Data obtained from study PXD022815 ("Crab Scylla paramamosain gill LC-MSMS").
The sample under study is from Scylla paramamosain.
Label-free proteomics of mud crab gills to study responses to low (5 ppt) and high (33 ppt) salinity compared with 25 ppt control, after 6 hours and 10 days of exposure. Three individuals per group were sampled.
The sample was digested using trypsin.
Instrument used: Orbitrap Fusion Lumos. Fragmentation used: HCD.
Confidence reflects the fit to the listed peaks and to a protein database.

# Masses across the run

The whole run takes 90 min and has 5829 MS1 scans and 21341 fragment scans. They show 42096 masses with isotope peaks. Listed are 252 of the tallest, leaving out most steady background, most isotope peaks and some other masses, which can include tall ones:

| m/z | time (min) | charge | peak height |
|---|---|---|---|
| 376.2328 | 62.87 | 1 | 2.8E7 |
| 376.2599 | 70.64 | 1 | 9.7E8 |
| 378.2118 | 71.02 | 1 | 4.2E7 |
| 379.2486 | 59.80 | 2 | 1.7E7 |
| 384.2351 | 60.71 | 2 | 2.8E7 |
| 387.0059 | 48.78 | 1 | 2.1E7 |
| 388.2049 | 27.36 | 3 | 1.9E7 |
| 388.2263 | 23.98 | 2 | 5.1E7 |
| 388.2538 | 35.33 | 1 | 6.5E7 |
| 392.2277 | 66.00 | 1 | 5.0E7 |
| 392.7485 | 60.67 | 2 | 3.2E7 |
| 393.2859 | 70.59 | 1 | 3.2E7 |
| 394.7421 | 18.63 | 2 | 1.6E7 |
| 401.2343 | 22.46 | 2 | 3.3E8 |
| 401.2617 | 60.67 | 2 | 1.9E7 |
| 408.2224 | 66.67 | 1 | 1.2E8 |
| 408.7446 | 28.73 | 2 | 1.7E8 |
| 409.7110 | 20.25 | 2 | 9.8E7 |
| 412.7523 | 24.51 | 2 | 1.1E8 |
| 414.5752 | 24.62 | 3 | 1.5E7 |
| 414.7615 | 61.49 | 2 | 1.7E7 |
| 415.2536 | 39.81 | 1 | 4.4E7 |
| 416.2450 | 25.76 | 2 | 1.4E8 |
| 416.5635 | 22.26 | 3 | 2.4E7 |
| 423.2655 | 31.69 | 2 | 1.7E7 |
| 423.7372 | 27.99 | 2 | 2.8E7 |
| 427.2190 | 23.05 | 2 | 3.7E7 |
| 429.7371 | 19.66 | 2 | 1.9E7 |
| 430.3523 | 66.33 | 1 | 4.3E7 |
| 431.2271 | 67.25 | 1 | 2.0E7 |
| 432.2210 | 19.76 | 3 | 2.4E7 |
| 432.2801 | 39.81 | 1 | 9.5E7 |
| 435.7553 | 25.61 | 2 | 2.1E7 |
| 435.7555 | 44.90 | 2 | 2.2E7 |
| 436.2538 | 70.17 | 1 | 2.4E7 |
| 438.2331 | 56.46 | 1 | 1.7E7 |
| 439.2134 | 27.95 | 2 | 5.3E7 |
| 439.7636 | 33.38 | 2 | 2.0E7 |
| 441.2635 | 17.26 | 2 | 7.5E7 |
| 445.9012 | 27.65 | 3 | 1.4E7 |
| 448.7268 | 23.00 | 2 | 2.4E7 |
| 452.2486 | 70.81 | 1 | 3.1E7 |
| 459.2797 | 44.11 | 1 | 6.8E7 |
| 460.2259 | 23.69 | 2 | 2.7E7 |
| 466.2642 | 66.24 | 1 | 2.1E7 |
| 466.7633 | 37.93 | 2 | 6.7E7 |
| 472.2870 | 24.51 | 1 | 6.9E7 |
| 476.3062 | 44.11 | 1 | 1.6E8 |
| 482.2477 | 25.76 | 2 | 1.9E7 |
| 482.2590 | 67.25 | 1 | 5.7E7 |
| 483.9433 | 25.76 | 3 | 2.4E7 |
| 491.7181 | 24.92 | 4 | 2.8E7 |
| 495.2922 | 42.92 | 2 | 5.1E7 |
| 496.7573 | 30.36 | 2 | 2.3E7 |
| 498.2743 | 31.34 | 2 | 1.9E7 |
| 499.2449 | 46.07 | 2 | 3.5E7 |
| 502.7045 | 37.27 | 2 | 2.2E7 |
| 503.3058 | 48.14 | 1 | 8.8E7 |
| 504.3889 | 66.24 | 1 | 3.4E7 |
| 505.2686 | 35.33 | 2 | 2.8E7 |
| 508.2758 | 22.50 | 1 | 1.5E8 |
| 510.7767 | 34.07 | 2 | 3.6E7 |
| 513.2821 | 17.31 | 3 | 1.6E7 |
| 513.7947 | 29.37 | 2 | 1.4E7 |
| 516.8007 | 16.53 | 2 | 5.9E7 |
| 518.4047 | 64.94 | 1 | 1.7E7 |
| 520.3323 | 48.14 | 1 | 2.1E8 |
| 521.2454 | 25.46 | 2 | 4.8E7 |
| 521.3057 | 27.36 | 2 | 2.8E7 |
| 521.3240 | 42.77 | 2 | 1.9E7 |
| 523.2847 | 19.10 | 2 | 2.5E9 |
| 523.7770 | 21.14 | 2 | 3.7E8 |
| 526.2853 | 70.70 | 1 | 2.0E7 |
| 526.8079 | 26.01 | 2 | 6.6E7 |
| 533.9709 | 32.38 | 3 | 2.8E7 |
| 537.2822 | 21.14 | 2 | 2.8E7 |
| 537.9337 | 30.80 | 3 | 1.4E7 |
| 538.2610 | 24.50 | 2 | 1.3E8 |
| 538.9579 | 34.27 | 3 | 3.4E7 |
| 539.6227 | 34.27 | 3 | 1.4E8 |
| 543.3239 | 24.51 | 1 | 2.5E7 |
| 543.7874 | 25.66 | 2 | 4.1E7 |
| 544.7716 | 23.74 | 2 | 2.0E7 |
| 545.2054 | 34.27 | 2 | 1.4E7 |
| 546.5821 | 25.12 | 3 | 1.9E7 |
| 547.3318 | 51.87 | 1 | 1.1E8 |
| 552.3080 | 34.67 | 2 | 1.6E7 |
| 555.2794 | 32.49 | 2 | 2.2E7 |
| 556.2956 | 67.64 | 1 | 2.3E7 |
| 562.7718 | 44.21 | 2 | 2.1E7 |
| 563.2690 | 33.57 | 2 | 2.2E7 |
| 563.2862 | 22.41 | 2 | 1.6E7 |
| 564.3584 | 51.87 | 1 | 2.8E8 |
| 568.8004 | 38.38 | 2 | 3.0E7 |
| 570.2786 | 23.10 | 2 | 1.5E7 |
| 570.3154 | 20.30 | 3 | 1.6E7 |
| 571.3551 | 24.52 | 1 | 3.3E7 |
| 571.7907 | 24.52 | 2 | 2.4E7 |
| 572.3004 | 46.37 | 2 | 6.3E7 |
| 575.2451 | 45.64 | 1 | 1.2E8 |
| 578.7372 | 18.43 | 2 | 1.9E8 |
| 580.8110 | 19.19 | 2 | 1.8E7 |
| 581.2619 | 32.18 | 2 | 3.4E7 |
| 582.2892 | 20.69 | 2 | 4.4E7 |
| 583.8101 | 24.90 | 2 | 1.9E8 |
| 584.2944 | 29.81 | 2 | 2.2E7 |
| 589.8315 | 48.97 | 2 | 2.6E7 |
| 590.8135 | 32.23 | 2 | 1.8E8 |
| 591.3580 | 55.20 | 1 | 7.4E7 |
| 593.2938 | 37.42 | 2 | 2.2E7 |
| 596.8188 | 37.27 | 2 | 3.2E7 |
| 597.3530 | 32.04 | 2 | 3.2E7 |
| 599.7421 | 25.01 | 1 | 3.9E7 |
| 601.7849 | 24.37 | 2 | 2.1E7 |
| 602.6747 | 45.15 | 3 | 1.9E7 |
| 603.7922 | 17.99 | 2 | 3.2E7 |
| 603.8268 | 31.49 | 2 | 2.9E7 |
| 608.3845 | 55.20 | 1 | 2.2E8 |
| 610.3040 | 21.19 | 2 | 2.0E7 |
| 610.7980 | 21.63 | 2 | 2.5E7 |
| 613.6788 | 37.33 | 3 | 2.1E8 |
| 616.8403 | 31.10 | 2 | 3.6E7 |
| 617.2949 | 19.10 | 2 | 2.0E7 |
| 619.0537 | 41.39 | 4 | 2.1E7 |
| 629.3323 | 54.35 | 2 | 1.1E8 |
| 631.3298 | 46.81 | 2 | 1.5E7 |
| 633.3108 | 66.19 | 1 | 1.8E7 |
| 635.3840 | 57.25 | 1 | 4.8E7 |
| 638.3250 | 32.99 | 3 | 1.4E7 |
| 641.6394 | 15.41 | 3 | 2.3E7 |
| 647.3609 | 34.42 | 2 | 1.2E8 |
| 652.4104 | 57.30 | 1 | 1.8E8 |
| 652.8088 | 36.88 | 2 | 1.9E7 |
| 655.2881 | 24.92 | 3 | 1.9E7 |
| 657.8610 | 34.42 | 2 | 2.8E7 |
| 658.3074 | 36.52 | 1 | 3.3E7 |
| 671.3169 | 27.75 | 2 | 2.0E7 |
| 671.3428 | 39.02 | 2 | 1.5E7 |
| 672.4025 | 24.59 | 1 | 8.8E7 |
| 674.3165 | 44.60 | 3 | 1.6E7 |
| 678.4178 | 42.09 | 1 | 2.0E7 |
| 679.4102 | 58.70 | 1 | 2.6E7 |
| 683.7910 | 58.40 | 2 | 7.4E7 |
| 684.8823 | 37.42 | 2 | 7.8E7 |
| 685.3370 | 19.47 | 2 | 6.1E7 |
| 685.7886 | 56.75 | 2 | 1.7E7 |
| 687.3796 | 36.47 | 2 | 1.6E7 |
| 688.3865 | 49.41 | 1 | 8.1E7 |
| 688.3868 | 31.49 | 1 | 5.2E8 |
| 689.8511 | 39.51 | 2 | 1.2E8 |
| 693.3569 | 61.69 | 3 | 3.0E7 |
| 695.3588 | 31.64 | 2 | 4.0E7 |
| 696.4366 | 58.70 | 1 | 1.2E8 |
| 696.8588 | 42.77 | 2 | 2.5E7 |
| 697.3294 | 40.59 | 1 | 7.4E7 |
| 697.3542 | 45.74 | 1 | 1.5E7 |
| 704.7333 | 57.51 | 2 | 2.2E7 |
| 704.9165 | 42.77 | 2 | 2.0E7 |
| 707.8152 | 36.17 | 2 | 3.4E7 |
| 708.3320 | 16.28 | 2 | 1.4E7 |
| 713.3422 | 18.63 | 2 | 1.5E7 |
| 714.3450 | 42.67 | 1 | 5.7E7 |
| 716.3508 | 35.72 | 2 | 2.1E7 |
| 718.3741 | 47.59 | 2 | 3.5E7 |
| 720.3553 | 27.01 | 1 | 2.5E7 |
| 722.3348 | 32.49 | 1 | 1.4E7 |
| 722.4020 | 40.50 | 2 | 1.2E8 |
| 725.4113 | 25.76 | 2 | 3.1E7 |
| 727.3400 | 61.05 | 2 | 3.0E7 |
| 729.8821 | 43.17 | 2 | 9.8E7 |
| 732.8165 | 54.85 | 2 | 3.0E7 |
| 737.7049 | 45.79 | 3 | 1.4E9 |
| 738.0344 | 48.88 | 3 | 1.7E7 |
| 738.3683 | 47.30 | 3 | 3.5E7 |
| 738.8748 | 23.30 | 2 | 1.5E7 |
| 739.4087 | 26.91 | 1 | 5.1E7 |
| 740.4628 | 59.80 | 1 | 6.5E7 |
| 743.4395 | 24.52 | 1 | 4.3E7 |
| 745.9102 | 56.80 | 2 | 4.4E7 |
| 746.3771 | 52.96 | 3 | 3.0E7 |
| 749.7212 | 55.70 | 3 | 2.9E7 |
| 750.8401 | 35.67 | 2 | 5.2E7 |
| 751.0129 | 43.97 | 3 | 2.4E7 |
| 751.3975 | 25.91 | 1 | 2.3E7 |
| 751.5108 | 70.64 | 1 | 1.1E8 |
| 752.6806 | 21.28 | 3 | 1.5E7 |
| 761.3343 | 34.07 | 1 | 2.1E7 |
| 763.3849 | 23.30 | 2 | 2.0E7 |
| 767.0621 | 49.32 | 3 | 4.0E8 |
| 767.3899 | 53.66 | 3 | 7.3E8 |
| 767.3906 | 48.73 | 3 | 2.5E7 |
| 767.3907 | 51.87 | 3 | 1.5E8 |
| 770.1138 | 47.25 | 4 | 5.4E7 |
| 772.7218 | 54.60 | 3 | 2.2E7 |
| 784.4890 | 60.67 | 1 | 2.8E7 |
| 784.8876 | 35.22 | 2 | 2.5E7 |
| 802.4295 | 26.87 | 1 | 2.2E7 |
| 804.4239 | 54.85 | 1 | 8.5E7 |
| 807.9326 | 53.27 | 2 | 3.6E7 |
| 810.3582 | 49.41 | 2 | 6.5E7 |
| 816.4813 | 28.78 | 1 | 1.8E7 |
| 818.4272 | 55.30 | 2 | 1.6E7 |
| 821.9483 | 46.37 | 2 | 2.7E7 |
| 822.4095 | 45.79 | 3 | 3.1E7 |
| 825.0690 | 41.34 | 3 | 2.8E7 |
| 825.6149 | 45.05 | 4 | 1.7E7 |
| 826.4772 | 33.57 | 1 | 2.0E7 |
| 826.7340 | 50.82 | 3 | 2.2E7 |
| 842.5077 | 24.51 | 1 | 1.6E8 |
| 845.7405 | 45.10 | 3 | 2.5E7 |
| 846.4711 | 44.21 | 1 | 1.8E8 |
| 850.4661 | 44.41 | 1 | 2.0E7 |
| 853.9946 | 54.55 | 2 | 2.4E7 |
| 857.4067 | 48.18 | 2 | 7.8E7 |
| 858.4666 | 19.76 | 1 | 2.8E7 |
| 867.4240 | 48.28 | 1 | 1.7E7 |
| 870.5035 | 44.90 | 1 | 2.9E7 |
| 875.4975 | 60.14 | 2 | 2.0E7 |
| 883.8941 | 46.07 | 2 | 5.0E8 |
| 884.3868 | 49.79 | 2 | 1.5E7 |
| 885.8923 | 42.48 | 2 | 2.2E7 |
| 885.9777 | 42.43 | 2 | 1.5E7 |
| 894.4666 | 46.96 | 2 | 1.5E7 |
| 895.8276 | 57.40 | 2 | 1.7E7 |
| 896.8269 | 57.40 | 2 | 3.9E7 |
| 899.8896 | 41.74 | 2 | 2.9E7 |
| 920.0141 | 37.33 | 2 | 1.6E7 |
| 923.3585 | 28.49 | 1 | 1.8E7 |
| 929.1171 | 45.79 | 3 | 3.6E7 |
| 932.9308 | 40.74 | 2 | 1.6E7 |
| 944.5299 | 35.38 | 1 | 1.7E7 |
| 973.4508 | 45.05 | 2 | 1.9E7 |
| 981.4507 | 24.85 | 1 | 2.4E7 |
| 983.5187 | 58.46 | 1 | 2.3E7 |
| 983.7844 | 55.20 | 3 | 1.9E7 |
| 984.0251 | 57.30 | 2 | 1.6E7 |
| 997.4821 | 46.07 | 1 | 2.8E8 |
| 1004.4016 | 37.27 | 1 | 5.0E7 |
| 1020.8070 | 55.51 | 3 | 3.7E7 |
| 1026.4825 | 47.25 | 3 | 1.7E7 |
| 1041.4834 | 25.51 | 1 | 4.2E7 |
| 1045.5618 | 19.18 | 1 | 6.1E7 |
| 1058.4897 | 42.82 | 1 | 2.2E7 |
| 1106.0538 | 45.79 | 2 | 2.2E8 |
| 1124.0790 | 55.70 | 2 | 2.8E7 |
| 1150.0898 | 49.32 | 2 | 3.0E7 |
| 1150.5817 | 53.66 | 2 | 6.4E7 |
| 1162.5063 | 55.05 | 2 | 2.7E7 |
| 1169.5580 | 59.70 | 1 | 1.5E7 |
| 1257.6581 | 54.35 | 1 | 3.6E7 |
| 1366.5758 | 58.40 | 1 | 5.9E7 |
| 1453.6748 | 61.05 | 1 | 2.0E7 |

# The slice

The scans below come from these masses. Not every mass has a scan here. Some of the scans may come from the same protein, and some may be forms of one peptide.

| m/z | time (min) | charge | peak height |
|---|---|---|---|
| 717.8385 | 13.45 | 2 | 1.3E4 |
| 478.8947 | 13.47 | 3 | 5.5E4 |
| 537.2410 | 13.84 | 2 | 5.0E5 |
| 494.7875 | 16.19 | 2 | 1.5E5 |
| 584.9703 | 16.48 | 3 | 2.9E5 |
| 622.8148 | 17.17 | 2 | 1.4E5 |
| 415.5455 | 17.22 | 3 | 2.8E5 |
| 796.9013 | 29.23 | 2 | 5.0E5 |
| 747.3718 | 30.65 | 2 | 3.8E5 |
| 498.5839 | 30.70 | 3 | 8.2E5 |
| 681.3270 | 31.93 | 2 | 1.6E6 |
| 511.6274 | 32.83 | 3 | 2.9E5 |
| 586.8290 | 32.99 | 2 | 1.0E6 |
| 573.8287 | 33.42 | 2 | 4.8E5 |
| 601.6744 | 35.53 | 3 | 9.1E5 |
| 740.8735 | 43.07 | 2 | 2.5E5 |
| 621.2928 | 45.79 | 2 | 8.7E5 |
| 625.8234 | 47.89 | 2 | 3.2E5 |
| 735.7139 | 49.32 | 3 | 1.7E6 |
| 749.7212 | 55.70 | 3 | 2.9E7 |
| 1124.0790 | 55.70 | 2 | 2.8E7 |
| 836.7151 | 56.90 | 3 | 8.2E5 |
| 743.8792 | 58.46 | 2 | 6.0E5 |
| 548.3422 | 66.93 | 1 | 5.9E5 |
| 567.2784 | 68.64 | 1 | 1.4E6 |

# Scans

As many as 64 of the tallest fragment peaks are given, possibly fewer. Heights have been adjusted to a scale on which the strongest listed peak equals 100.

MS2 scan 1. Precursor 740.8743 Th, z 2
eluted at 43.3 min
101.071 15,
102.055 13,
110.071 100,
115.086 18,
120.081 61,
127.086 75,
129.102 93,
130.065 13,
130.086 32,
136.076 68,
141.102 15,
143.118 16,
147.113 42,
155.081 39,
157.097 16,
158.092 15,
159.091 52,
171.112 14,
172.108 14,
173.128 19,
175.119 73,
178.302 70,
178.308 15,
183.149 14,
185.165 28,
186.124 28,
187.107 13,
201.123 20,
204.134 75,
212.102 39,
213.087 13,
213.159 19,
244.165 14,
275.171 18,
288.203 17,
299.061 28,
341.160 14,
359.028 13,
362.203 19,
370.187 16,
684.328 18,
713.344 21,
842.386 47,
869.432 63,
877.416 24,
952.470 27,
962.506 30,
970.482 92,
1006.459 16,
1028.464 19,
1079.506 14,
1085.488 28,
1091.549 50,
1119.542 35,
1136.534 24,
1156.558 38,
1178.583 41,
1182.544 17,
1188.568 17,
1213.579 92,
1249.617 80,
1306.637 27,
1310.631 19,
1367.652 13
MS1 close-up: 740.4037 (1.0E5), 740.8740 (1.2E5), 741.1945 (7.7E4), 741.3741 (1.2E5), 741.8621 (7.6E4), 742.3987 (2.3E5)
Assignments: [(147.11, "y1 +K"), (204.13, "y2 +G"), (275.17, "y3 +A"), (362.20, "y4 +S"), (713.34, "y7 +SIE(na)"), (869.43, "y9 +GV"), (970.48, "y10 +T"), (1156.56, "y11 +W"), (1213.58, "y12 +G"), (1310.63, "y13 +P"), (1367.65, "y14 +G"), (684.33, "y14^2"), (171.11, "b2 +LG"), (1119.54, "b11"), (129.10, "y1-18"), (130.09, "y1-17"), (186.12, "y2-18"), (187.11, "y2-17"), (952.47, "y10-18"), (1188.57, "b12-18"), (143.12, "a2"), (1091.55, "a11"), (212.10, "internal-GPG"), (341.16, "internal-PGW"), (159.09, "immonium W")]
Match: LGPGWTGVSIESAGK plus a sodium ion in place of a proton (+21.982 Da), site not determined
Match probability: 0.90
Other candidates: -

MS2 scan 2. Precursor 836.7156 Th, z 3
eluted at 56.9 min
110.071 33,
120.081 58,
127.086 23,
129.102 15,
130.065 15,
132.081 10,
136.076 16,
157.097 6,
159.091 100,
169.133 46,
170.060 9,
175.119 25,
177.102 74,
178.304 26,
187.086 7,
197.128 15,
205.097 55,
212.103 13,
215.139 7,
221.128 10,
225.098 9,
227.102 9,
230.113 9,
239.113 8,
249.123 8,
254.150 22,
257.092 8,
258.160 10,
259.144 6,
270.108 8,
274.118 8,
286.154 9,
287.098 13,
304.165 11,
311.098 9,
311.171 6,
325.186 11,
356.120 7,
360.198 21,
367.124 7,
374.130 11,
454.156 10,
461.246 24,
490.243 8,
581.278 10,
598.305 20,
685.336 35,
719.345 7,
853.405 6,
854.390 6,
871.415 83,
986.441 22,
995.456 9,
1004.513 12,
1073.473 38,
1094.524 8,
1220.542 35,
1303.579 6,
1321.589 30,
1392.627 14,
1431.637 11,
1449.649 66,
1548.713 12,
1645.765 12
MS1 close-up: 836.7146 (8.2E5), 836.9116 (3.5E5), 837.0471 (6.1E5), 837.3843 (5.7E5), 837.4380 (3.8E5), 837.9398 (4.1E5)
Assignments: [(175.12, "y1 +R"), (360.20, "y4 +GGA"), (461.25, "y5 +T"), (598.31, "y6 +H"), (685.34, "y7 +S"), (871.42, "y8 +W"), (986.44, "y9 +D"), (1073.47, "y10 +S"), (1220.54, "y11 +F"), (1321.59, "y12 +T"), (1392.63, "y13 +A"), (1449.65, "y14 +G"), (1548.71, "y15 +V"), (1645.77, "y16 +P"), (205.10, "b2 +GF"), (304.17, "b3 +V"), (490.24, "b4 +W"), (581.28, "y6-17"), (853.41, "y8-18"), (854.39, "y8-17"), (1303.58, "y12-18"), (1431.64, "y14-18"), (187.09, "b2-18"), (286.15, "b3-18"), (177.10, "a2"), (129.10, "internal-VG-28"), (157.10, "internal-VG"), (169.13, "internal-PV-28"), (197.13, "internal-PV"), (212.10, "internal-NP"), (221.13, "internal-TF-28"), (225.10, "internal-SH"), (230.11, "internal-GAT"), (239.11, "internal-HT"), (249.12, "internal-TF"), (254.15, "internal-PVG"), (274.12, "internal-WS"), (287.10, "internal-N(deam)GN"), (311.17, "internal-NPV"), (325.19, "internal-PVGA"), (374.13, "internal-SN(deam)GN"), (110.07, "immonium H"), (120.08, "immonium F"), (159.09, "immonium W")]
Match: GFVWSN(deam)GNPVGATFSDWSHTGGAR
Match probability: 0.80
Other candidates: GFVWSNGN(deam)PVGATFSDWSHTGGAR [0.10]

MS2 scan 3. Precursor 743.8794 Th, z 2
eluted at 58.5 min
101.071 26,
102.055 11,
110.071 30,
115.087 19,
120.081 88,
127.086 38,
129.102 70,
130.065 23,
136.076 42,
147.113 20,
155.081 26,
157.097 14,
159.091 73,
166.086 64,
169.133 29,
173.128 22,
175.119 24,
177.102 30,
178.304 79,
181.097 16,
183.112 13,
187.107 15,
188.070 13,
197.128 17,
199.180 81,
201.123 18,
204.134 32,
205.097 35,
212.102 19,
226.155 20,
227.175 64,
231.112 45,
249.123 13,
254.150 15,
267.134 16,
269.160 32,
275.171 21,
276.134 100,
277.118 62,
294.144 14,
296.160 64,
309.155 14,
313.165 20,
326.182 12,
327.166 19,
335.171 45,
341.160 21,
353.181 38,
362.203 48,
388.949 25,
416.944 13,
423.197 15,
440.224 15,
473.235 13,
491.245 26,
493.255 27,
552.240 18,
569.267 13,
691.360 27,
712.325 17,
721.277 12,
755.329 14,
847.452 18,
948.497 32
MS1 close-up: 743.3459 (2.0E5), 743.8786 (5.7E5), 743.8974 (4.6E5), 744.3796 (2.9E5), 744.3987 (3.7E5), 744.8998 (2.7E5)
Relative to scan 1, this peptide measures about 6.01 Da heavier. The peaks in common include that scan's y1, y2, y3 and y4.
Assignments: [(147.11, "y1 +K"), (204.13, "y2 +G"), (275.17, "y3 +A"), (362.20, "y4 +S"), (491.25, "y5 +E"), (691.36, "y7 +SI"), (847.45, "y9 +GV"), (948.50, "y10 +T"), (296.16, "b3 +(fo)-LGP"), (353.18, "b4 +G"), (129.10, "y1-18"), (187.11, "y2-17"), (473.24, "y5-18"), (181.10, "b2-18"), (335.17, "b4-18"), (212.10, "internal-GPG"), (341.16, "internal-PGW"), (102.06, "immonium E"), (159.09, "immonium W")]
Match: (fo)-LGPGWTGVSIESAGK
Match probability: 0.90
Other candidates: -

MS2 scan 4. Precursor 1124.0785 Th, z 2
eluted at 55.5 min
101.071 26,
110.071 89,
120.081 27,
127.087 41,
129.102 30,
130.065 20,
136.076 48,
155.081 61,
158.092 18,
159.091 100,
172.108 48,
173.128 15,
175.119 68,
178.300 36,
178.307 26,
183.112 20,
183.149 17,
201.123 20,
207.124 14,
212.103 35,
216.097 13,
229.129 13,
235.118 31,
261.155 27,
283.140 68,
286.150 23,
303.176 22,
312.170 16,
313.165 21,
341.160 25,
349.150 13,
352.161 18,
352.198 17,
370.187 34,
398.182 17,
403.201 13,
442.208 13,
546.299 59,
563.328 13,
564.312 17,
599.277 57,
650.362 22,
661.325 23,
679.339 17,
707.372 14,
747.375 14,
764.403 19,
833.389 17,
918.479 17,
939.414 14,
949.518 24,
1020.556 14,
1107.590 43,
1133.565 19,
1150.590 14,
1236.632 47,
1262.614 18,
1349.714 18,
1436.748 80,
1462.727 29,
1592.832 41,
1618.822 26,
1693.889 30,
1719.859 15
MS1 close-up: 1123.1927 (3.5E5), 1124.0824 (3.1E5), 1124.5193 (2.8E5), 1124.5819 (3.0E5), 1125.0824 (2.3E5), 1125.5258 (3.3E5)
Assignments: -
Match: no confident match

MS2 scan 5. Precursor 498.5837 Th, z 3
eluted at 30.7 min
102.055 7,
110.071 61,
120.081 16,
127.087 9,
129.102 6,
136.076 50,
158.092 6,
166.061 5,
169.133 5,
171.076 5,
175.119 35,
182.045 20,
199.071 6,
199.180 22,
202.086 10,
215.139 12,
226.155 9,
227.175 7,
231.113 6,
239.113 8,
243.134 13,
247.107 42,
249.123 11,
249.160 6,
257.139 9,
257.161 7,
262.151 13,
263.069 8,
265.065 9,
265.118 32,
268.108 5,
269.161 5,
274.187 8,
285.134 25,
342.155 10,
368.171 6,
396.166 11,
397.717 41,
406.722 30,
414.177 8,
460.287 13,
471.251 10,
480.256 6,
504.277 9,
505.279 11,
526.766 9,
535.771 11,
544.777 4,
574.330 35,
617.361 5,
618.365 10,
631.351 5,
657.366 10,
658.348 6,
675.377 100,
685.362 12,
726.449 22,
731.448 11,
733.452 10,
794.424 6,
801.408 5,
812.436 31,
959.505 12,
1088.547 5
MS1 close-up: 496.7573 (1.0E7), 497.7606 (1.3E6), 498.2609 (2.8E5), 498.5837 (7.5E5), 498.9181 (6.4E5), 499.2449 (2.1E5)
Assignments: [(175.12, "y1 +R"), (274.19, "y2 +V"), (460.29, "y4 +SV"), (574.33, "y5 +N"), (675.38, "y6 +T"), (812.44, "y7 +H"), (406.72, "y7^2"), (959.51, "y8 +F"), (480.26, "y8^2"), (1088.55, "y9 +E"), (544.78, "y9^2"), (158.09, "y1-17"), (257.16, "y2-17"), (657.37, "y6-18"), (658.35, "y6-17"), (794.42, "y7-18"), (397.72, "y7-18^2"), (471.25, "y8-18^2"), (535.77, "y9-18^2"), (102.06, "a1"), (265.12, "a2"), (215.14, "internal-IE-28"), (239.11, "internal-HT"), (243.13, "internal-IE"), (257.14, "internal-FH-28"), (285.13, "internal-FH"), (396.17, "internal-EFH-18"), (414.18, "internal-EFH"), (110.07, "immonium H"), (120.08, "immonium F"), (136.08, "immonium Y")]
Match: EYIEFHTNSVVR
Match probability: 0.98
Other candidates: -

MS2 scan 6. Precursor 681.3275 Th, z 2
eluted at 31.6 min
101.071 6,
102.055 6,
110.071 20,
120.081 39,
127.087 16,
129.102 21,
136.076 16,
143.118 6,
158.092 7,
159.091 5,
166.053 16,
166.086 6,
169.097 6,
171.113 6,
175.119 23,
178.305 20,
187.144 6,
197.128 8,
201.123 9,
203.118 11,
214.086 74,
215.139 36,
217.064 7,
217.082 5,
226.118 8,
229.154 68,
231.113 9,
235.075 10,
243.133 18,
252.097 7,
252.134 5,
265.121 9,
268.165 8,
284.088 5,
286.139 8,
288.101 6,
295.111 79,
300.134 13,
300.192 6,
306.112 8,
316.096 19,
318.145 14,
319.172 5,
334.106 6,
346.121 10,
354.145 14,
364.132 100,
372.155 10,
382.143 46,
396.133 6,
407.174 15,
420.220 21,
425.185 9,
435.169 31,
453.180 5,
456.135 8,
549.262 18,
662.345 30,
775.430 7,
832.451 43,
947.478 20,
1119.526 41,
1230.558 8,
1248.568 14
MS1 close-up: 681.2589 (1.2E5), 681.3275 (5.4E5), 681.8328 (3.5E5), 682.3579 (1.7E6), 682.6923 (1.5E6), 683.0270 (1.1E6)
Assignments: [(175.12, "y1 +R"), (319.17, "y3 +SG"), (420.22, "y4 +T"), (549.26, "y5 +E"), (662.35, "y6 +L"), (775.43, "y7 +L"), (832.45, "y8 +G"), (947.48, "y9 +D"), (1119.53, "y11 +GD"), (1248.57, "y12 +E"), (243.13, "b2 +IE"), (158.09, "y1-17"), (1230.56, "y12-18"), (215.14, "a2"), (286.14, "internal-DGL"), (102.06, "immonium E")]
Match: IEGDDGLLETSGR
Match probability: 0.99
Other candidates: -

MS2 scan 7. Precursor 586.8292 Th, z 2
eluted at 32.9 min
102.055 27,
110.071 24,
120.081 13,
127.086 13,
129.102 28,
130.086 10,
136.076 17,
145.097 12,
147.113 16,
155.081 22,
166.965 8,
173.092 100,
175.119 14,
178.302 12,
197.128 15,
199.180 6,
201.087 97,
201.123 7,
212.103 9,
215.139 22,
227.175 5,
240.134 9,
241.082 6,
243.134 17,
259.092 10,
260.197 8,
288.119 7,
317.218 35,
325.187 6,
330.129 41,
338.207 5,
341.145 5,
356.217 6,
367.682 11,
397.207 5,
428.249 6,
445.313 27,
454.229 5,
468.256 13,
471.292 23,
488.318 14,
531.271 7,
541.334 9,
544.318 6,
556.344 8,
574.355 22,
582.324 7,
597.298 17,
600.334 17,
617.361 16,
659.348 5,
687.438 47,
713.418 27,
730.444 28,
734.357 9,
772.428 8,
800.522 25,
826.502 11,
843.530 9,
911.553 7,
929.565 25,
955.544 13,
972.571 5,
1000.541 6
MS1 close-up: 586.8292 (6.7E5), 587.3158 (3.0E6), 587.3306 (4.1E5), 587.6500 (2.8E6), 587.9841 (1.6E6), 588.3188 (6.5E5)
Assignments: [(147.11, "y1 +K"), (260.20, "y2 +L"), (317.22, "y3 +G"), (488.32, "y4 +K(carb)"), (617.36, "y5 +E"), (730.44, "y6 +L"), (843.53, "y7 +I"), (972.57, "y8 +E"), (201.09, "b2 +AE"), (330.13, "b3 +E"), (129.10, "y1-18"), (130.09, "y1-17"), (471.29, "y4-17"), (600.33, "y5-17"), (713.42, "y6-17"), (826.50, "y7-17"), (955.54, "y8-17"), (173.09, "a2"), (199.18, "internal-IL-28"), (215.14, "internal-EI-28"), (227.18, "internal-IL"), (241.08, "internal-EE-18"), (243.13, "internal-EI"), (259.09, "internal-EE"), (338.21, "internal-EIL-18"), (356.22, "internal-EIL"), (102.06, "immonium E")]
Match: AEEILEK(carb)GLK
Match probability: 0.85
Other candidates: -

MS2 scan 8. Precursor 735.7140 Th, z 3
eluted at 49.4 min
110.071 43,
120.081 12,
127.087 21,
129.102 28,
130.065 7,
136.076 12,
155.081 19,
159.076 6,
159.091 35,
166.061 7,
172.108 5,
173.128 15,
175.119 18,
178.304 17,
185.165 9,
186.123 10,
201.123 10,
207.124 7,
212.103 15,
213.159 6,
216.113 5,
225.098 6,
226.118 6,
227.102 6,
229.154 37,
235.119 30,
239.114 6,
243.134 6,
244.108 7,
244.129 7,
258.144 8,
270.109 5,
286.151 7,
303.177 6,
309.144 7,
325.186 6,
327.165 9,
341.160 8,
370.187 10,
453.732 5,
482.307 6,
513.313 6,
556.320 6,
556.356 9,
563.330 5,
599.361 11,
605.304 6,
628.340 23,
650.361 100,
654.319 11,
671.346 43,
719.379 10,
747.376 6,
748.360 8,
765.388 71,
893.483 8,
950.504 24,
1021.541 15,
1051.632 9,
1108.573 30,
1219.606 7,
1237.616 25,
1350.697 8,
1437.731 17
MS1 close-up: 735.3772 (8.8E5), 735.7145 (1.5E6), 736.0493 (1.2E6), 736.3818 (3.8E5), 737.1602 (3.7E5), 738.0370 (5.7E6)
Assignments: [(175.12, "y1 +R"), (303.18, "y2 +Q"), (563.33, "y4 +FI"), (650.36, "y5 +S"), (765.39, "y6 +N(deam)"), (893.48, "y7 +K"), (950.50, "y8 +G"), (1021.54, "y9 +A"), (1108.57, "y10 +S"), (1237.62, "y11 +E"), (1350.70, "y12 +I"), (1437.73, "y13 +S"), (325.19, "b4"), (286.15, "y2-17"), (747.38, "y6-18"), (748.36, "y6-17"), (1219.61, "y11-18"), (127.09, "internal-GP-28"), (155.08, "internal-GP"), (159.08, "internal-TG"), (173.13, "internal-SI-28"), (186.12, "internal-GK"), (201.12, "internal-SI"), (212.10, "internal-GPG"), (216.11, "internal-GW-28"), (243.13, "internal-IE"), (244.11, "internal-GW"), (244.13, "internal-KN(deam)"), (258.14, "internal-TGV"), (341.16, "internal-PGW"), (120.08, "immonium F"), (159.09, "immonium W")]
Match: LGPGWTGVSIESAGKN(deam)SFIQR
Match probability: 0.99
Other candidates: -

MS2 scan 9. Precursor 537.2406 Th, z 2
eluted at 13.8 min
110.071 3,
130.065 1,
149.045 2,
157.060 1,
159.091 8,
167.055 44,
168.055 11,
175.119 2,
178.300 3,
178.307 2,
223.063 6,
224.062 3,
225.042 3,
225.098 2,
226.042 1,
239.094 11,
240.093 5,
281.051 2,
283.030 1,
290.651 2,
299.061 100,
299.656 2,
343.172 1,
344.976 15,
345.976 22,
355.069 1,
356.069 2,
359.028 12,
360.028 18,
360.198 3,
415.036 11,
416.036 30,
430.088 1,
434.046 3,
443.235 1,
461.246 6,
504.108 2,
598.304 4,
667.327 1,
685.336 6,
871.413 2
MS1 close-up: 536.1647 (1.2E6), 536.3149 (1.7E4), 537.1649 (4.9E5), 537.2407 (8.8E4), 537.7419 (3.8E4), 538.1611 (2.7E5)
Assignments: [(175.12, "y1 +R"), (360.20, "y4 +GGA"), (461.25, "y5 +T"), (598.30, "y6 +H"), (299.66, "y6^2"), (685.34, "y7 +S"), (343.17, "y7^2"), (871.41, "y8 +W"), (443.24, "y5-18"), (290.65, "y6-18^2"), (667.33, "y7-18"), (110.07, "immonium H"), (159.09, "immonium W")]
Match: SDWSHTGGAR
Match probability: 0.90
Other candidates: -

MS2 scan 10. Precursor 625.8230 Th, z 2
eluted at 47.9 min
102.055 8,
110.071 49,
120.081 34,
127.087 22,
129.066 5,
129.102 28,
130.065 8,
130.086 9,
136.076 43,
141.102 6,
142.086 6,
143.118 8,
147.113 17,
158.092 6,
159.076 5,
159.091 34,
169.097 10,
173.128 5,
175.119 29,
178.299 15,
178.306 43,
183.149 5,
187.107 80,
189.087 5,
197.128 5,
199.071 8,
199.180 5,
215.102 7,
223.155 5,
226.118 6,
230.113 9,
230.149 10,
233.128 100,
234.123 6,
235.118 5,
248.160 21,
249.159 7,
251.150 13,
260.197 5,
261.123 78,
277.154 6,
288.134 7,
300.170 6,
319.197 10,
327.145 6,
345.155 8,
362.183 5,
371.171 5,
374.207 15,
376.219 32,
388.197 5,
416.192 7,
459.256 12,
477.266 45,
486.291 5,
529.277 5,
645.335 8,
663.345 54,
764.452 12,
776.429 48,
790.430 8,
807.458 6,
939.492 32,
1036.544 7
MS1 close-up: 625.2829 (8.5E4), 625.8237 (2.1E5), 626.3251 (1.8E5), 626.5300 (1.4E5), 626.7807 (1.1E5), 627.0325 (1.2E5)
Assignments: [(147.11, "y1 +K"), (248.16, "y2 +T"), (319.20, "y3 +A"), (376.22, "y4 +G"), (477.27, "y5 +T"), (663.35, "y6 +W"), (776.43, "y7 +I"), (939.49, "y8 +Y"), (1036.54, "y9 +P"), (215.10, "b2 +DV"), (129.10, "y1-18"), (130.09, "y1-17"), (230.15, "y2-18"), (459.26, "y5-18"), (645.34, "y6-18"), (187.11, "a2"), (129.07, "internal-GA"), (159.08, "internal-TG"), (197.13, "internal-VP"), (230.11, "internal-TGA"), (233.13, "internal-PY-28"), (249.16, "internal-YI-28"), (261.12, "internal-PY"), (277.15, "internal-YI"), (288.13, "internal-WT"), (300.17, "internal-IW"), (327.15, "internal-WTG-18"), (345.16, "internal-WTG"), (374.21, "internal-PYI"), (416.19, "internal-WTGA"), (136.08, "immonium Y"), (159.09, "immonium W")]
Match: DVPYIWTGATK
Match probability: 0.99
Other candidates: -

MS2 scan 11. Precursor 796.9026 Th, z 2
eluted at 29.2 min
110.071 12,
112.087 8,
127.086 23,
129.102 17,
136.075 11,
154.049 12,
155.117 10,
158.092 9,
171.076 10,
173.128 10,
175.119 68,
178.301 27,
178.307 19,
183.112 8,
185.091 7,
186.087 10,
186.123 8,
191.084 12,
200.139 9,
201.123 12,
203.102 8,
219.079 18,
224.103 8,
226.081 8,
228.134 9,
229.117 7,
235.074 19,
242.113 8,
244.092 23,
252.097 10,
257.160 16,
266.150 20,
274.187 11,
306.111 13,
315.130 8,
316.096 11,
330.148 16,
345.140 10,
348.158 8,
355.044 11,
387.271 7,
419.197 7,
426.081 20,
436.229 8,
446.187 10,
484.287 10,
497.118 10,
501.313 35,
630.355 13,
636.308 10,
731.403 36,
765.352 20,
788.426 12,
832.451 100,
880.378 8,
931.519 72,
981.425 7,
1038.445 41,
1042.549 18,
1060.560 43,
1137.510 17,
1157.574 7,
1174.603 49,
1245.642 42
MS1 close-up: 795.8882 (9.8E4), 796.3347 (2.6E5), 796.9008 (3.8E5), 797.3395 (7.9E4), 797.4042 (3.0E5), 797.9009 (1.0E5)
Assignments: [(175.12, "y1 +R"), (274.19, "y2 +V"), (387.27, "y3 +I"), (501.31, "y4 +N"), (630.36, "y5 +E"), (731.40, "y6 +T"), (832.45, "y7 +T"), (931.52, "y8 +V"), (1060.56, "y9 +E"), (1174.60, "y10 +N"), (1245.64, "y11 +A"), (201.12, "b2 +LS"), (348.16, "b3 +M(ox)"), (419.20, "b4 +A"), (158.09, "y1-17"), (257.16, "y2-17"), (484.29, "y4-17"), (1042.55, "y9-18"), (1157.57, "y10-17"), (183.11, "b2-18"), (330.15, "b3-18"), (173.13, "a2"), (185.09, "internal-TT-18"), (186.09, "internal-AN"), (191.08, "internal-M(ox)A-28"), (200.14, "internal-NI-28"), (203.10, "internal-TT"), (219.08, "internal-M(ox)A"), (226.08, "internal-NE-18"), (228.13, "internal-NI"), (229.12, "internal-EV"), (235.07, "internal-SM(ox)"), (244.09, "internal-NE"), (306.11, "internal-SM(ox)A"), (315.13, "internal-ANE"), (345.14, "internal-TEN"), (446.19, "internal-TTEN"), (112.09, "immonium R-17")]
Match: LSM(ox)ANEVTTENIVR
Match probability: 0.99
Other candidates: -

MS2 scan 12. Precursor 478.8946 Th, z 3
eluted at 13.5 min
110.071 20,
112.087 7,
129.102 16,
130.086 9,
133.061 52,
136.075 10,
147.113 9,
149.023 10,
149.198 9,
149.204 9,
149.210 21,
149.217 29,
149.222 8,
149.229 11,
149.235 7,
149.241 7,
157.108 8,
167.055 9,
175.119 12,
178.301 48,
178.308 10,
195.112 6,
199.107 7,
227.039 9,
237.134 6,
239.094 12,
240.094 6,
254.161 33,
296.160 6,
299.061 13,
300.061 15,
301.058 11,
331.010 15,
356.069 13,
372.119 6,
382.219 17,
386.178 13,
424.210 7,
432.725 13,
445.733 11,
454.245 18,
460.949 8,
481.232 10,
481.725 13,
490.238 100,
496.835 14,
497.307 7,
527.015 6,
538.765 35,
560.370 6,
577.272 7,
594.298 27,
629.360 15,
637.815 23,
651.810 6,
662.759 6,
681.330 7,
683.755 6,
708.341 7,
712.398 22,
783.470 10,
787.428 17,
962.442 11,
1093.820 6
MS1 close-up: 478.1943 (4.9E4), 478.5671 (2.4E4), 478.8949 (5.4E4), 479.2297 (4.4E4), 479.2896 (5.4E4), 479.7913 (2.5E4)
Assignments: [(133.06, "y1 +N"), (254.16, "b2 +RP"), (382.22, "b3 +Q"), (594.30, "b5 +PD"), (708.34, "b6 +N"), (432.73, "b7^2 +R"), (490.24, "b8^2 +D"), (538.77, "b9^2 +P"), (651.81, "b11^2 +PE"), (237.13, "b2-17"), (577.27, "b5-17"), (424.21, "b7-17^2"), (962.44, "b8-17"), (481.23, "b8-18^2"), (481.73, "b8-17^2"), (386.18, "internal-DNR"), (112.09, "immonium R-17")]
Match: RPQPDNRDPPEN
Match probability: 0.99
Other candidates: -

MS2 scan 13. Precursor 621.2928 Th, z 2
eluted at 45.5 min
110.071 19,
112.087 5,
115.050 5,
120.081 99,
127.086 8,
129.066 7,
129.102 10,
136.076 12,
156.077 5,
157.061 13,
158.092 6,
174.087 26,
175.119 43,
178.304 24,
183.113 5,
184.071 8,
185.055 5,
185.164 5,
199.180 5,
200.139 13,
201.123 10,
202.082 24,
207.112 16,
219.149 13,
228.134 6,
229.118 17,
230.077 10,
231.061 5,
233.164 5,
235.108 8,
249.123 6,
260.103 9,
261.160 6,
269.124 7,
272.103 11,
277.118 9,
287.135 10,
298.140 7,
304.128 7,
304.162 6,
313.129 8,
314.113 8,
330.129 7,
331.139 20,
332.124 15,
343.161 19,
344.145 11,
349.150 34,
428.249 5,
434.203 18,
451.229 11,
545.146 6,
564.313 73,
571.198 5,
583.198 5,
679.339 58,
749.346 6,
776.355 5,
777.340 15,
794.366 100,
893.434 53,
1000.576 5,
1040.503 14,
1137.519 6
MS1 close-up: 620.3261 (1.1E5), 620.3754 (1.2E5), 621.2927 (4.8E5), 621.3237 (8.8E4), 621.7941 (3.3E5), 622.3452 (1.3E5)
Assignments: -
Match: no confident match

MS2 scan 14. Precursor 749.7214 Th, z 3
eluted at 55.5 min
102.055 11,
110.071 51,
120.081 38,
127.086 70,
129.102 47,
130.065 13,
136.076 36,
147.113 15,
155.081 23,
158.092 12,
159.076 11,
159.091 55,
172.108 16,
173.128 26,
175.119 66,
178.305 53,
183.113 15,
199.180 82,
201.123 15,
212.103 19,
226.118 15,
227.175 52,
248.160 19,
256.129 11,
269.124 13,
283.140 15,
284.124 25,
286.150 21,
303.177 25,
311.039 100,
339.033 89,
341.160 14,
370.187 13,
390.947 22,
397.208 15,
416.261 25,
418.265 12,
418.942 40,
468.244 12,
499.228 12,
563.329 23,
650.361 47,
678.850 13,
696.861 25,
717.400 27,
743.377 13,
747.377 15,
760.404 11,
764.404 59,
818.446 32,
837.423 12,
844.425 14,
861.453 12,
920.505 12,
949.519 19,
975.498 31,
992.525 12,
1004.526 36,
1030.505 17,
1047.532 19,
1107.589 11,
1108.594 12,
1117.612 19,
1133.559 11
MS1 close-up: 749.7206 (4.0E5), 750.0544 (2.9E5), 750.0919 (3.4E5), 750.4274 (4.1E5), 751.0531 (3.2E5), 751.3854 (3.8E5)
Assignments: [(175.12, "y1 +R"), (303.18, "y2 +Q"), (416.26, "y3 +I"), (563.33, "y4 +F"), (650.36, "y5 +S"), (764.40, "y6 +N"), (992.53, "y8 +GK(carb)"), (696.86, "y12^2"), (158.09, "y1-17"), (286.15, "y2-17"), (747.38, "y6-17"), (975.50, "y8-17"), (1133.56, "y10-17"), (1030.51, "y19-17^2"), (837.42, "b9-18"), (212.10, "internal-GPG"), (341.16, "internal-PGW"), (499.23, "internal-PGWTG"), (102.06, "immonium E"), (120.08, "immonium F"), (159.09, "immonium W")]
Match: LGPGWTGVSIESAGK(carb)NSFIQR
Match probability: 0.40
Other candidates: -

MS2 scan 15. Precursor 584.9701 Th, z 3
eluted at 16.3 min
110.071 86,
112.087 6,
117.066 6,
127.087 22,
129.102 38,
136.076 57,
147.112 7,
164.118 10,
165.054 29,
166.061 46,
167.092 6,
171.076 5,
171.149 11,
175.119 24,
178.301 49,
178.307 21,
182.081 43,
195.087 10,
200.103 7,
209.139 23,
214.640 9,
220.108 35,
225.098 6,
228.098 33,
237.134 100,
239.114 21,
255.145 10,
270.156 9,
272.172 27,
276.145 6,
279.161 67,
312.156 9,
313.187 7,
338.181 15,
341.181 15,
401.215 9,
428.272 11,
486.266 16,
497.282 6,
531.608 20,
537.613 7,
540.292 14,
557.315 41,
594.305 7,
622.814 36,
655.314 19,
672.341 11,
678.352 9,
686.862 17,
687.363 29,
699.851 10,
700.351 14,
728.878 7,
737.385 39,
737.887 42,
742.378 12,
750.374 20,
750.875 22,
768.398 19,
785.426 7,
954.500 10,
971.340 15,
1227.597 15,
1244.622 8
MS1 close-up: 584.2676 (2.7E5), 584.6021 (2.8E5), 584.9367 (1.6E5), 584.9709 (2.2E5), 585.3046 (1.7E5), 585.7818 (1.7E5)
Assignments: [(175.12, "y1 +R"), (272.17, "y2 +P"), (428.27, "y3 +R"), (214.64, "y3^2"), (557.32, "y4 +E"), (279.16, "y4^2"), (672.34, "y5 +D"), (785.43, "y6 +L"), (486.27, "y8^2 +SV"), (594.31, "y10^2 +SE"), (1244.62, "y11 +G"), (622.81, "y11^2"), (237.13, "b2 +VH"), (338.18, "b3 +T"), (255.15, "b4^2 +K(carb)"), (540.29, "y4-17"), (270.16, "y4-18^2"), (655.31, "y5-17"), (768.40, "y6-17"), (954.50, "y8-17"), (1227.60, "y11-17"), (699.85, "y12-17^2"), (750.37, "y13-17^2"), (209.14, "a2"), (239.11, "internal-HT"), (110.07, "immonium H"), (112.09, "immonium R-17"), (700.35, "y12-17^2+i"), (750.88, "y13-17^2+i")]
Match: VHTK(carb)GSESVLDERPR
Match probability: 0.50
Other candidates: (carb)-VHTKGSESVLDERPR [0.35]
The peaks do not settle the modification site.

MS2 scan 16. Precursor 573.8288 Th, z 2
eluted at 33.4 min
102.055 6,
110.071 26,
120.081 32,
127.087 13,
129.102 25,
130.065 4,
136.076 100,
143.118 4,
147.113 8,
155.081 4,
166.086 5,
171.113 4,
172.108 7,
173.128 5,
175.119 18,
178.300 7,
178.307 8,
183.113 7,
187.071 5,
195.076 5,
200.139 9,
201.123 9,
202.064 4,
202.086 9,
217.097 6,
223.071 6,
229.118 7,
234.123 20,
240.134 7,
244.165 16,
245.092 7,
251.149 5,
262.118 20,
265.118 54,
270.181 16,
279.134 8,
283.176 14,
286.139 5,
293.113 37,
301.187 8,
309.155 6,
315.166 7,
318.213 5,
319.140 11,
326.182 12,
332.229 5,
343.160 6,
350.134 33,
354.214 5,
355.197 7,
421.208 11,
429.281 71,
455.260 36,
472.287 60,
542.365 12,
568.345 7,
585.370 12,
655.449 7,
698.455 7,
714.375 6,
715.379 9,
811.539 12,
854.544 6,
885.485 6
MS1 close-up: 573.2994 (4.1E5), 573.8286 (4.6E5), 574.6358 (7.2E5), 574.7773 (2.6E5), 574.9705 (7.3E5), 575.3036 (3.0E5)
Assignments: [(147.11, "y1 +K"), (318.21, "y2 +K(carb)"), (472.29, "y4 +PG"), (585.37, "y5 +L"), (698.46, "y6 +I"), (854.54, "y8 +GV"), (293.11, "b2 +YE"), (350.13, "b3 +G"), (129.10, "y1-18"), (301.19, "y2-17"), (455.26, "y4-17"), (568.35, "y5-17"), (265.12, "a2"), (127.09, "internal-PG-28"), (155.08, "internal-PG"), (187.07, "internal-EG"), (270.18, "internal-GVI"), (286.14, "internal-EGV"), (326.18, "internal-PGK(carb)"), (102.06, "immonium E"), (136.08, "immonium Y")]
Match: YEGVILPGK(carb)K
Match probability: 0.90
Other candidates: -

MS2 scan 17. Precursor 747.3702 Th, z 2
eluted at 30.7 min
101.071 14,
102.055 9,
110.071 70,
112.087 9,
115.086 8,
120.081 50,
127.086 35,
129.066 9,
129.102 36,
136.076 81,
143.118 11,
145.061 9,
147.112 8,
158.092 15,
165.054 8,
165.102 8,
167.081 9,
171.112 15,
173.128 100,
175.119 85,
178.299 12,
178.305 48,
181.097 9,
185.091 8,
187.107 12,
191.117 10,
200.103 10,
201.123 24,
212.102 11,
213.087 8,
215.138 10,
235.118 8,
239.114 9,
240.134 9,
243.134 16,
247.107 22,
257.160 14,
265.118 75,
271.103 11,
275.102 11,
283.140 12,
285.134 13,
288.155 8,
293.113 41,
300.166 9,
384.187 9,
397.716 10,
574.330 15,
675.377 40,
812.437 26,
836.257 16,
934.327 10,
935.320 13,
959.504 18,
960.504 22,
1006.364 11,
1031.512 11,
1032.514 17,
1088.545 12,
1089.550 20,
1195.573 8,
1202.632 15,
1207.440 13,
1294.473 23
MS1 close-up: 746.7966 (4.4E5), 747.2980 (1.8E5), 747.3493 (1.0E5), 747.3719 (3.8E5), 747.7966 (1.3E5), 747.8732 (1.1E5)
The same neutral mass as scan 5, in a different charge state and at about the same time. The peaks in common include scan 5's y1, y5, y6, y7, y8 and y9.
Assignments: [(175.12, "y1 +R"), (574.33, "y5"), (675.38, "y6 +T"), (812.44, "y7 +H"), (959.50, "y8 +F"), (1088.55, "y9 +E"), (293.11, "b2 +EY"), (158.09, "y1-17"), (257.16, "y2-17"), (397.72, "y7-18^2"), (275.10, "b2-18"), (102.06, "a1"), (265.12, "a2"), (187.11, "internal-SV"), (215.14, "internal-IE-28"), (239.11, "internal-HT"), (243.13, "internal-IE"), (285.13, "internal-FH"), (110.07, "immonium H"), (112.09, "immonium R-17"), (120.08, "immonium F"), (136.08, "immonium Y"), (960.50, "y8+i")]
Match: EYIEFHTNSVVR
Match probability: 0.99
Other candidates: -

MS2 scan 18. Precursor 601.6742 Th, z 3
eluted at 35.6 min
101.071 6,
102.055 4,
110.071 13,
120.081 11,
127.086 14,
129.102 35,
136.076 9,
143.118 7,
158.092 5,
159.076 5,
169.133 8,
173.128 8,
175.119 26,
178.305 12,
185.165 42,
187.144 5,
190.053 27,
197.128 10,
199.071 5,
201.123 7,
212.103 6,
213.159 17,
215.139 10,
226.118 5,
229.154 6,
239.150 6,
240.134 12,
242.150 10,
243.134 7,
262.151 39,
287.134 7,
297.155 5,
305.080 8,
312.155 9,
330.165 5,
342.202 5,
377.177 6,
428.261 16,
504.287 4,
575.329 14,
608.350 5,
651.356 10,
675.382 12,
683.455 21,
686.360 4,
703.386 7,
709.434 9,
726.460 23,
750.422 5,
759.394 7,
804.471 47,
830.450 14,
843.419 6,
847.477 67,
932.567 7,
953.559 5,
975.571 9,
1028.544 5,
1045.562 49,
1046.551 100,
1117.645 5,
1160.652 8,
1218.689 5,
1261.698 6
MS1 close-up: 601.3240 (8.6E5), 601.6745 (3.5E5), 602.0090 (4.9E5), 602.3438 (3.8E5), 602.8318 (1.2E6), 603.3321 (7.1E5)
Assignments: [(175.12, "y1 +R"), (504.29, "y4 +SK(carb)A"), (651.36, "y5 +F"), (750.42, "y6 +V"), (847.48, "y7 +P"), (975.57, "y8 +K"), (1160.65, "y10 +GQ"), (1261.70, "y11 +T"), (213.16, "b2 +VL"), (342.20, "b3 +E"), (158.09, "y1-17"), (830.45, "y7-17"), (185.17, "a2"), (287.13, "internal-TGQ"), (312.16, "internal-LES-18"), (330.17, "internal-LES"), (101.07, "immonium Q"), (102.06, "immonium E"), (120.08, "immonium F")]
Match: VLESLTGQKPVFSK(carb)AR
Match probability: 0.85
Other candidates: -

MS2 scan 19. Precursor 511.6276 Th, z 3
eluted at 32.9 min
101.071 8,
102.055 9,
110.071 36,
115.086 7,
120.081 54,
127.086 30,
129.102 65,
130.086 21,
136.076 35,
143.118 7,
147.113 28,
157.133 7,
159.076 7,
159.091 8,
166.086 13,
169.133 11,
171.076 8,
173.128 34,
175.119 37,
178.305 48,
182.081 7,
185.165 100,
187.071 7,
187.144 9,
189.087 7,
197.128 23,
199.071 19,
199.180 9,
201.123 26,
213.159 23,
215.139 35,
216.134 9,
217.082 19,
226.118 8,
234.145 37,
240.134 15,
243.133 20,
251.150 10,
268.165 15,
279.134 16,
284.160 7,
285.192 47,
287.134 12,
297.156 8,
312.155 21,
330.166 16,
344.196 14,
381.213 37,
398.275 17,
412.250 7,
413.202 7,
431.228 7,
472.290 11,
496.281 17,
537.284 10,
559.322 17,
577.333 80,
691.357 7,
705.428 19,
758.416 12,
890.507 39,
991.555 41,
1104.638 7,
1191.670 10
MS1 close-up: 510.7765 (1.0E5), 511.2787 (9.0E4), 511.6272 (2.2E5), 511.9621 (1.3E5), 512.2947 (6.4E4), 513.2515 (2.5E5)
Compared with scan 18, the neutral mass is about 270.14 Da lighter. Recurring here: that scan's b2. Moved by the same mass: that scan's y4 to 234.15 (y2 here), y5 to 381.21 (y3 here), y7 to 577.33 (y5 here), y8 to 705.43 (y6 here), y10 to 890.51 (y8 here).
Assignments: [(147.11, "y1 +K"), (234.15, "y2 +S"), (381.21, "y3 +F"), (577.33, "y5 +PV"), (705.43, "y6 +K"), (890.51, "y8 +GQ"), (991.56, "y9 +T"), (496.28, "y9^2"), (1104.64, "y10 +L"), (1191.67, "y11 +S"), (213.16, "b2 +VL"), (129.10, "y1-18"), (130.09, "y1-17"), (216.13, "y2-18"), (559.32, "y5-18"), (185.17, "a2"), (287.13, "internal-TGQ"), (312.16, "internal-LES-18"), (330.17, "internal-LES"), (344.20, "internal-PVF"), (431.23, "internal-PVFS"), (472.29, "internal-KPVF"), (101.07, "immonium Q"), (102.06, "immonium E"), (120.08, "immonium F")]
Match: VLESLTGQKPVFSK
Match probability: 0.99
Other candidates: -

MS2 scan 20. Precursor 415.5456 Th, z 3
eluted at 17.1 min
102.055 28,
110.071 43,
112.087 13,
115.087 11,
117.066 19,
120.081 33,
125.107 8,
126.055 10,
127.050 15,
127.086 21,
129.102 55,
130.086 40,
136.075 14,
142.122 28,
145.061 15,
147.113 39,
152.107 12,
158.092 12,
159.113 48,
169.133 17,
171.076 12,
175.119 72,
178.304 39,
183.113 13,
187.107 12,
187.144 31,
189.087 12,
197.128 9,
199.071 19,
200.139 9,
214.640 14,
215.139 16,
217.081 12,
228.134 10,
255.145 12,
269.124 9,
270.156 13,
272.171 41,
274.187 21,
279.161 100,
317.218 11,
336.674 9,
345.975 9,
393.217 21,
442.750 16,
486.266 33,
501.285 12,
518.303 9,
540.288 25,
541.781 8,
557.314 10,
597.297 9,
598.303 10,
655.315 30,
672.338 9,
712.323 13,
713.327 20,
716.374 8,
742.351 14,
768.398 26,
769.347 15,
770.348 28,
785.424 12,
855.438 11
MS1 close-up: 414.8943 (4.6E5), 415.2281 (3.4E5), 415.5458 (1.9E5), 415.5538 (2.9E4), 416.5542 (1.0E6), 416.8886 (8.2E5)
Assignments: [(175.12, "y1 +R"), (272.17, "y2 +P"), (214.64, "y3^2 +R"), (557.31, "y4 +E"), (279.16, "y4^2"), (672.34, "y5 +D"), (336.67, "y5^2"), (785.42, "y6 +L"), (393.22, "y6^2"), (442.75, "y7^2 +V"), (486.27, "y8^2 +S"), (145.06, "b2 +GS"), (158.09, "y1-17"), (255.15, "y2-17"), (540.29, "y4-17"), (270.16, "y4-18^2"), (655.32, "y5-17"), (768.40, "y6-17"), (541.78, "y9-18^2"), (127.05, "b2-18"), (117.07, "a2"), (102.06, "immonium E"), (112.09, "immonium R-17")]
Match: GSESVLDERPR
Match probability: 0.99
Other candidates: -

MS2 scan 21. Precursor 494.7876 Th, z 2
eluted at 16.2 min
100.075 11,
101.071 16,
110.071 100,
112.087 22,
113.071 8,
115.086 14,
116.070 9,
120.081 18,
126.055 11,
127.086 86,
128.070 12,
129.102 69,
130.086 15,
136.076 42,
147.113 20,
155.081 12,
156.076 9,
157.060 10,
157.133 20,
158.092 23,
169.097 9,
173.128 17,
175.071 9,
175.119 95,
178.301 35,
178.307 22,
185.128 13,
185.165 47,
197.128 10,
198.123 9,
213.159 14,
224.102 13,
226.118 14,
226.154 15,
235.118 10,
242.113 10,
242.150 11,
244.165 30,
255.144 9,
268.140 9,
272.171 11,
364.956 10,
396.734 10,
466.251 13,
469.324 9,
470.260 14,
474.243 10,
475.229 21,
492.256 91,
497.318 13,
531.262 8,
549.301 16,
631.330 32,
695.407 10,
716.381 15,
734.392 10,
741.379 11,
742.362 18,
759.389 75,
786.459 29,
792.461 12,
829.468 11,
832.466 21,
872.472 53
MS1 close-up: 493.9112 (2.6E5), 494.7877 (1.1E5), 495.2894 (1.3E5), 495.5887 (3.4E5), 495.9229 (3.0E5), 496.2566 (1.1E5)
Assignments: [(175.12, "y1 +R"), (492.26, "y4 +PGY"), (213.16, "b2 +VL"), (497.32, "b4 +QR"), (158.09, "y1-17"), (474.24, "y4-18"), (475.23, "y4-17"), (631.33, "y5-17"), (759.39, "y6-17"), (872.47, "y7-17"), (185.17, "a2"), (469.32, "a4"), (101.07, "immonium Q"), (112.09, "immonium R-17"), (136.08, "immonium Y")]
Match: VLQRPGYR
Match probability: 0.40
Other candidates: -

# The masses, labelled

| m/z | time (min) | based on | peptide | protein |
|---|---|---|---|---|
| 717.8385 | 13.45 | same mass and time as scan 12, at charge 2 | RPQPDNRDPPEN | DnaJ homolog subfamily C member 10 (A0AAW0SR35) |
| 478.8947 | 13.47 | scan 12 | RPQPDNRDPPEN | DnaJ homolog subfamily C member 10 (A0AAW0SR35) |
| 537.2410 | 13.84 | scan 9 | SDWSHTGGAR | DnaJ homolog subfamily C member 10 (A0AAW0SR35) |
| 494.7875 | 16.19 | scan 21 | VLQRPGYR (only a guess) | Large ribosomal subunit protein uL5 (A0AAW0TYL4), if the peptide is right |
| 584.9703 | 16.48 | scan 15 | VHTK(carb)GSESVLDERPR (only a guess) | Inter-alpha-trypsin inhibitor heavy chain H3-like (A0AAW0TBF3), if the peptide is right |
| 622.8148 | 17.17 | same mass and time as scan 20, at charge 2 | GSESVLDERPR | Inter-alpha-trypsin inhibitor heavy chain H3-like (A0AAW0TBF3) |
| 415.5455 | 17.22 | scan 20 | GSESVLDERPR | Inter-alpha-trypsin inhibitor heavy chain H3-like (A0AAW0TBF3) |
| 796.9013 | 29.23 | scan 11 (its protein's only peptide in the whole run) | LSM(ox)ANEVTTENIVR | 5-formyltetrahydrofolate cyclo-ligase (A0AAW0U7E7) (rests on one peptide) |
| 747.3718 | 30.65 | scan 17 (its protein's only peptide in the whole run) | EYIEFHTNSVVR | Protein sleepless (A0AAW0T3T5) (rests on one peptide) |
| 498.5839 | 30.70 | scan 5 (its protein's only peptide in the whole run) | EYIEFHTNSVVR | Protein sleepless (A0AAW0T3T5) (rests on one peptide) |
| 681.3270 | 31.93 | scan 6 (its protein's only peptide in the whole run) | IEGDDGLLETSGR | DNA-directed RNA polymerases I, II, and III subunit RPABC3 (A0AAW0UMZ7) (rests on one peptide) |
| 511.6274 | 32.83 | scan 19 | VLESLTGQKPVFSK | Large ribosomal subunit protein uL5 (A0AAW0TYL4) |
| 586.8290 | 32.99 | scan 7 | AEEILEK(carb)GLK | Large ribosomal subunit protein uL5 (A0AAW0TYL4) |
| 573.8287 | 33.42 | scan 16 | YEGVILPGK(carb)K | Large ribosomal subunit protein uL5 (A0AAW0TYL4) |
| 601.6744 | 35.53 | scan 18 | VLESLTGQKPVFSK(carb)AR | Large ribosomal subunit protein uL5 (A0AAW0TYL4) |
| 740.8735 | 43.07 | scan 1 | LGPGWTGVSIESAGK + a sodium ion in place of a proton (+21.982 Da) (site open) | DnaJ homolog subfamily C member 10 (A0AAW0SR35) |
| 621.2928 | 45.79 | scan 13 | unlabelled | - |
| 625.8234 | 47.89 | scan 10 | DVPYIWTGATK | DnaJ homolog subfamily C member 10 (A0AAW0SR35) |
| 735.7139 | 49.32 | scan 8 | LGPGWTGVSIESAGKN(deam)SFIQR | DnaJ homolog subfamily C member 10 (A0AAW0SR35) |
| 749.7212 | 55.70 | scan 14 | LGPGWTGVSIESAGK(carb)NSFIQR (only a guess) | DnaJ homolog subfamily C member 10 (A0AAW0SR35), if the peptide is right |
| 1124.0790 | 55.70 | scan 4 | unlabelled | - |
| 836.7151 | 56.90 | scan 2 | GFVWSN(deam)GNPVGATFSDWSHTGGAR (uncertain) | DnaJ homolog subfamily C member 10 (A0AAW0SR35) |
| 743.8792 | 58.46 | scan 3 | (fo)-LGPGWTGVSIESAGK | DnaJ homolog subfamily C member 10 (A0AAW0SR35) |
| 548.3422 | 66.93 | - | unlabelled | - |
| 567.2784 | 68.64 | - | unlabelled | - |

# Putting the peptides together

- Scans 1, 2, 3, 8, 9, 10 and 12: 6 peptides of DnaJ homolog subfamily C member 10 (O3P69_013691, A0AAW0SR35). These scans cover residues 145-165, 170-180 and 184-219 of its 1078 residues. Scan 14 may belong here too.
- Scans 7, 16, 18 and 19: 4 peptides of Large ribosomal subunit protein uL5 (O3P69_017626, A0AAW0TYL4). These scans cover residues 37-52, 77-86 and 168-177 of its 178 residues. Scan 21 may belong here too.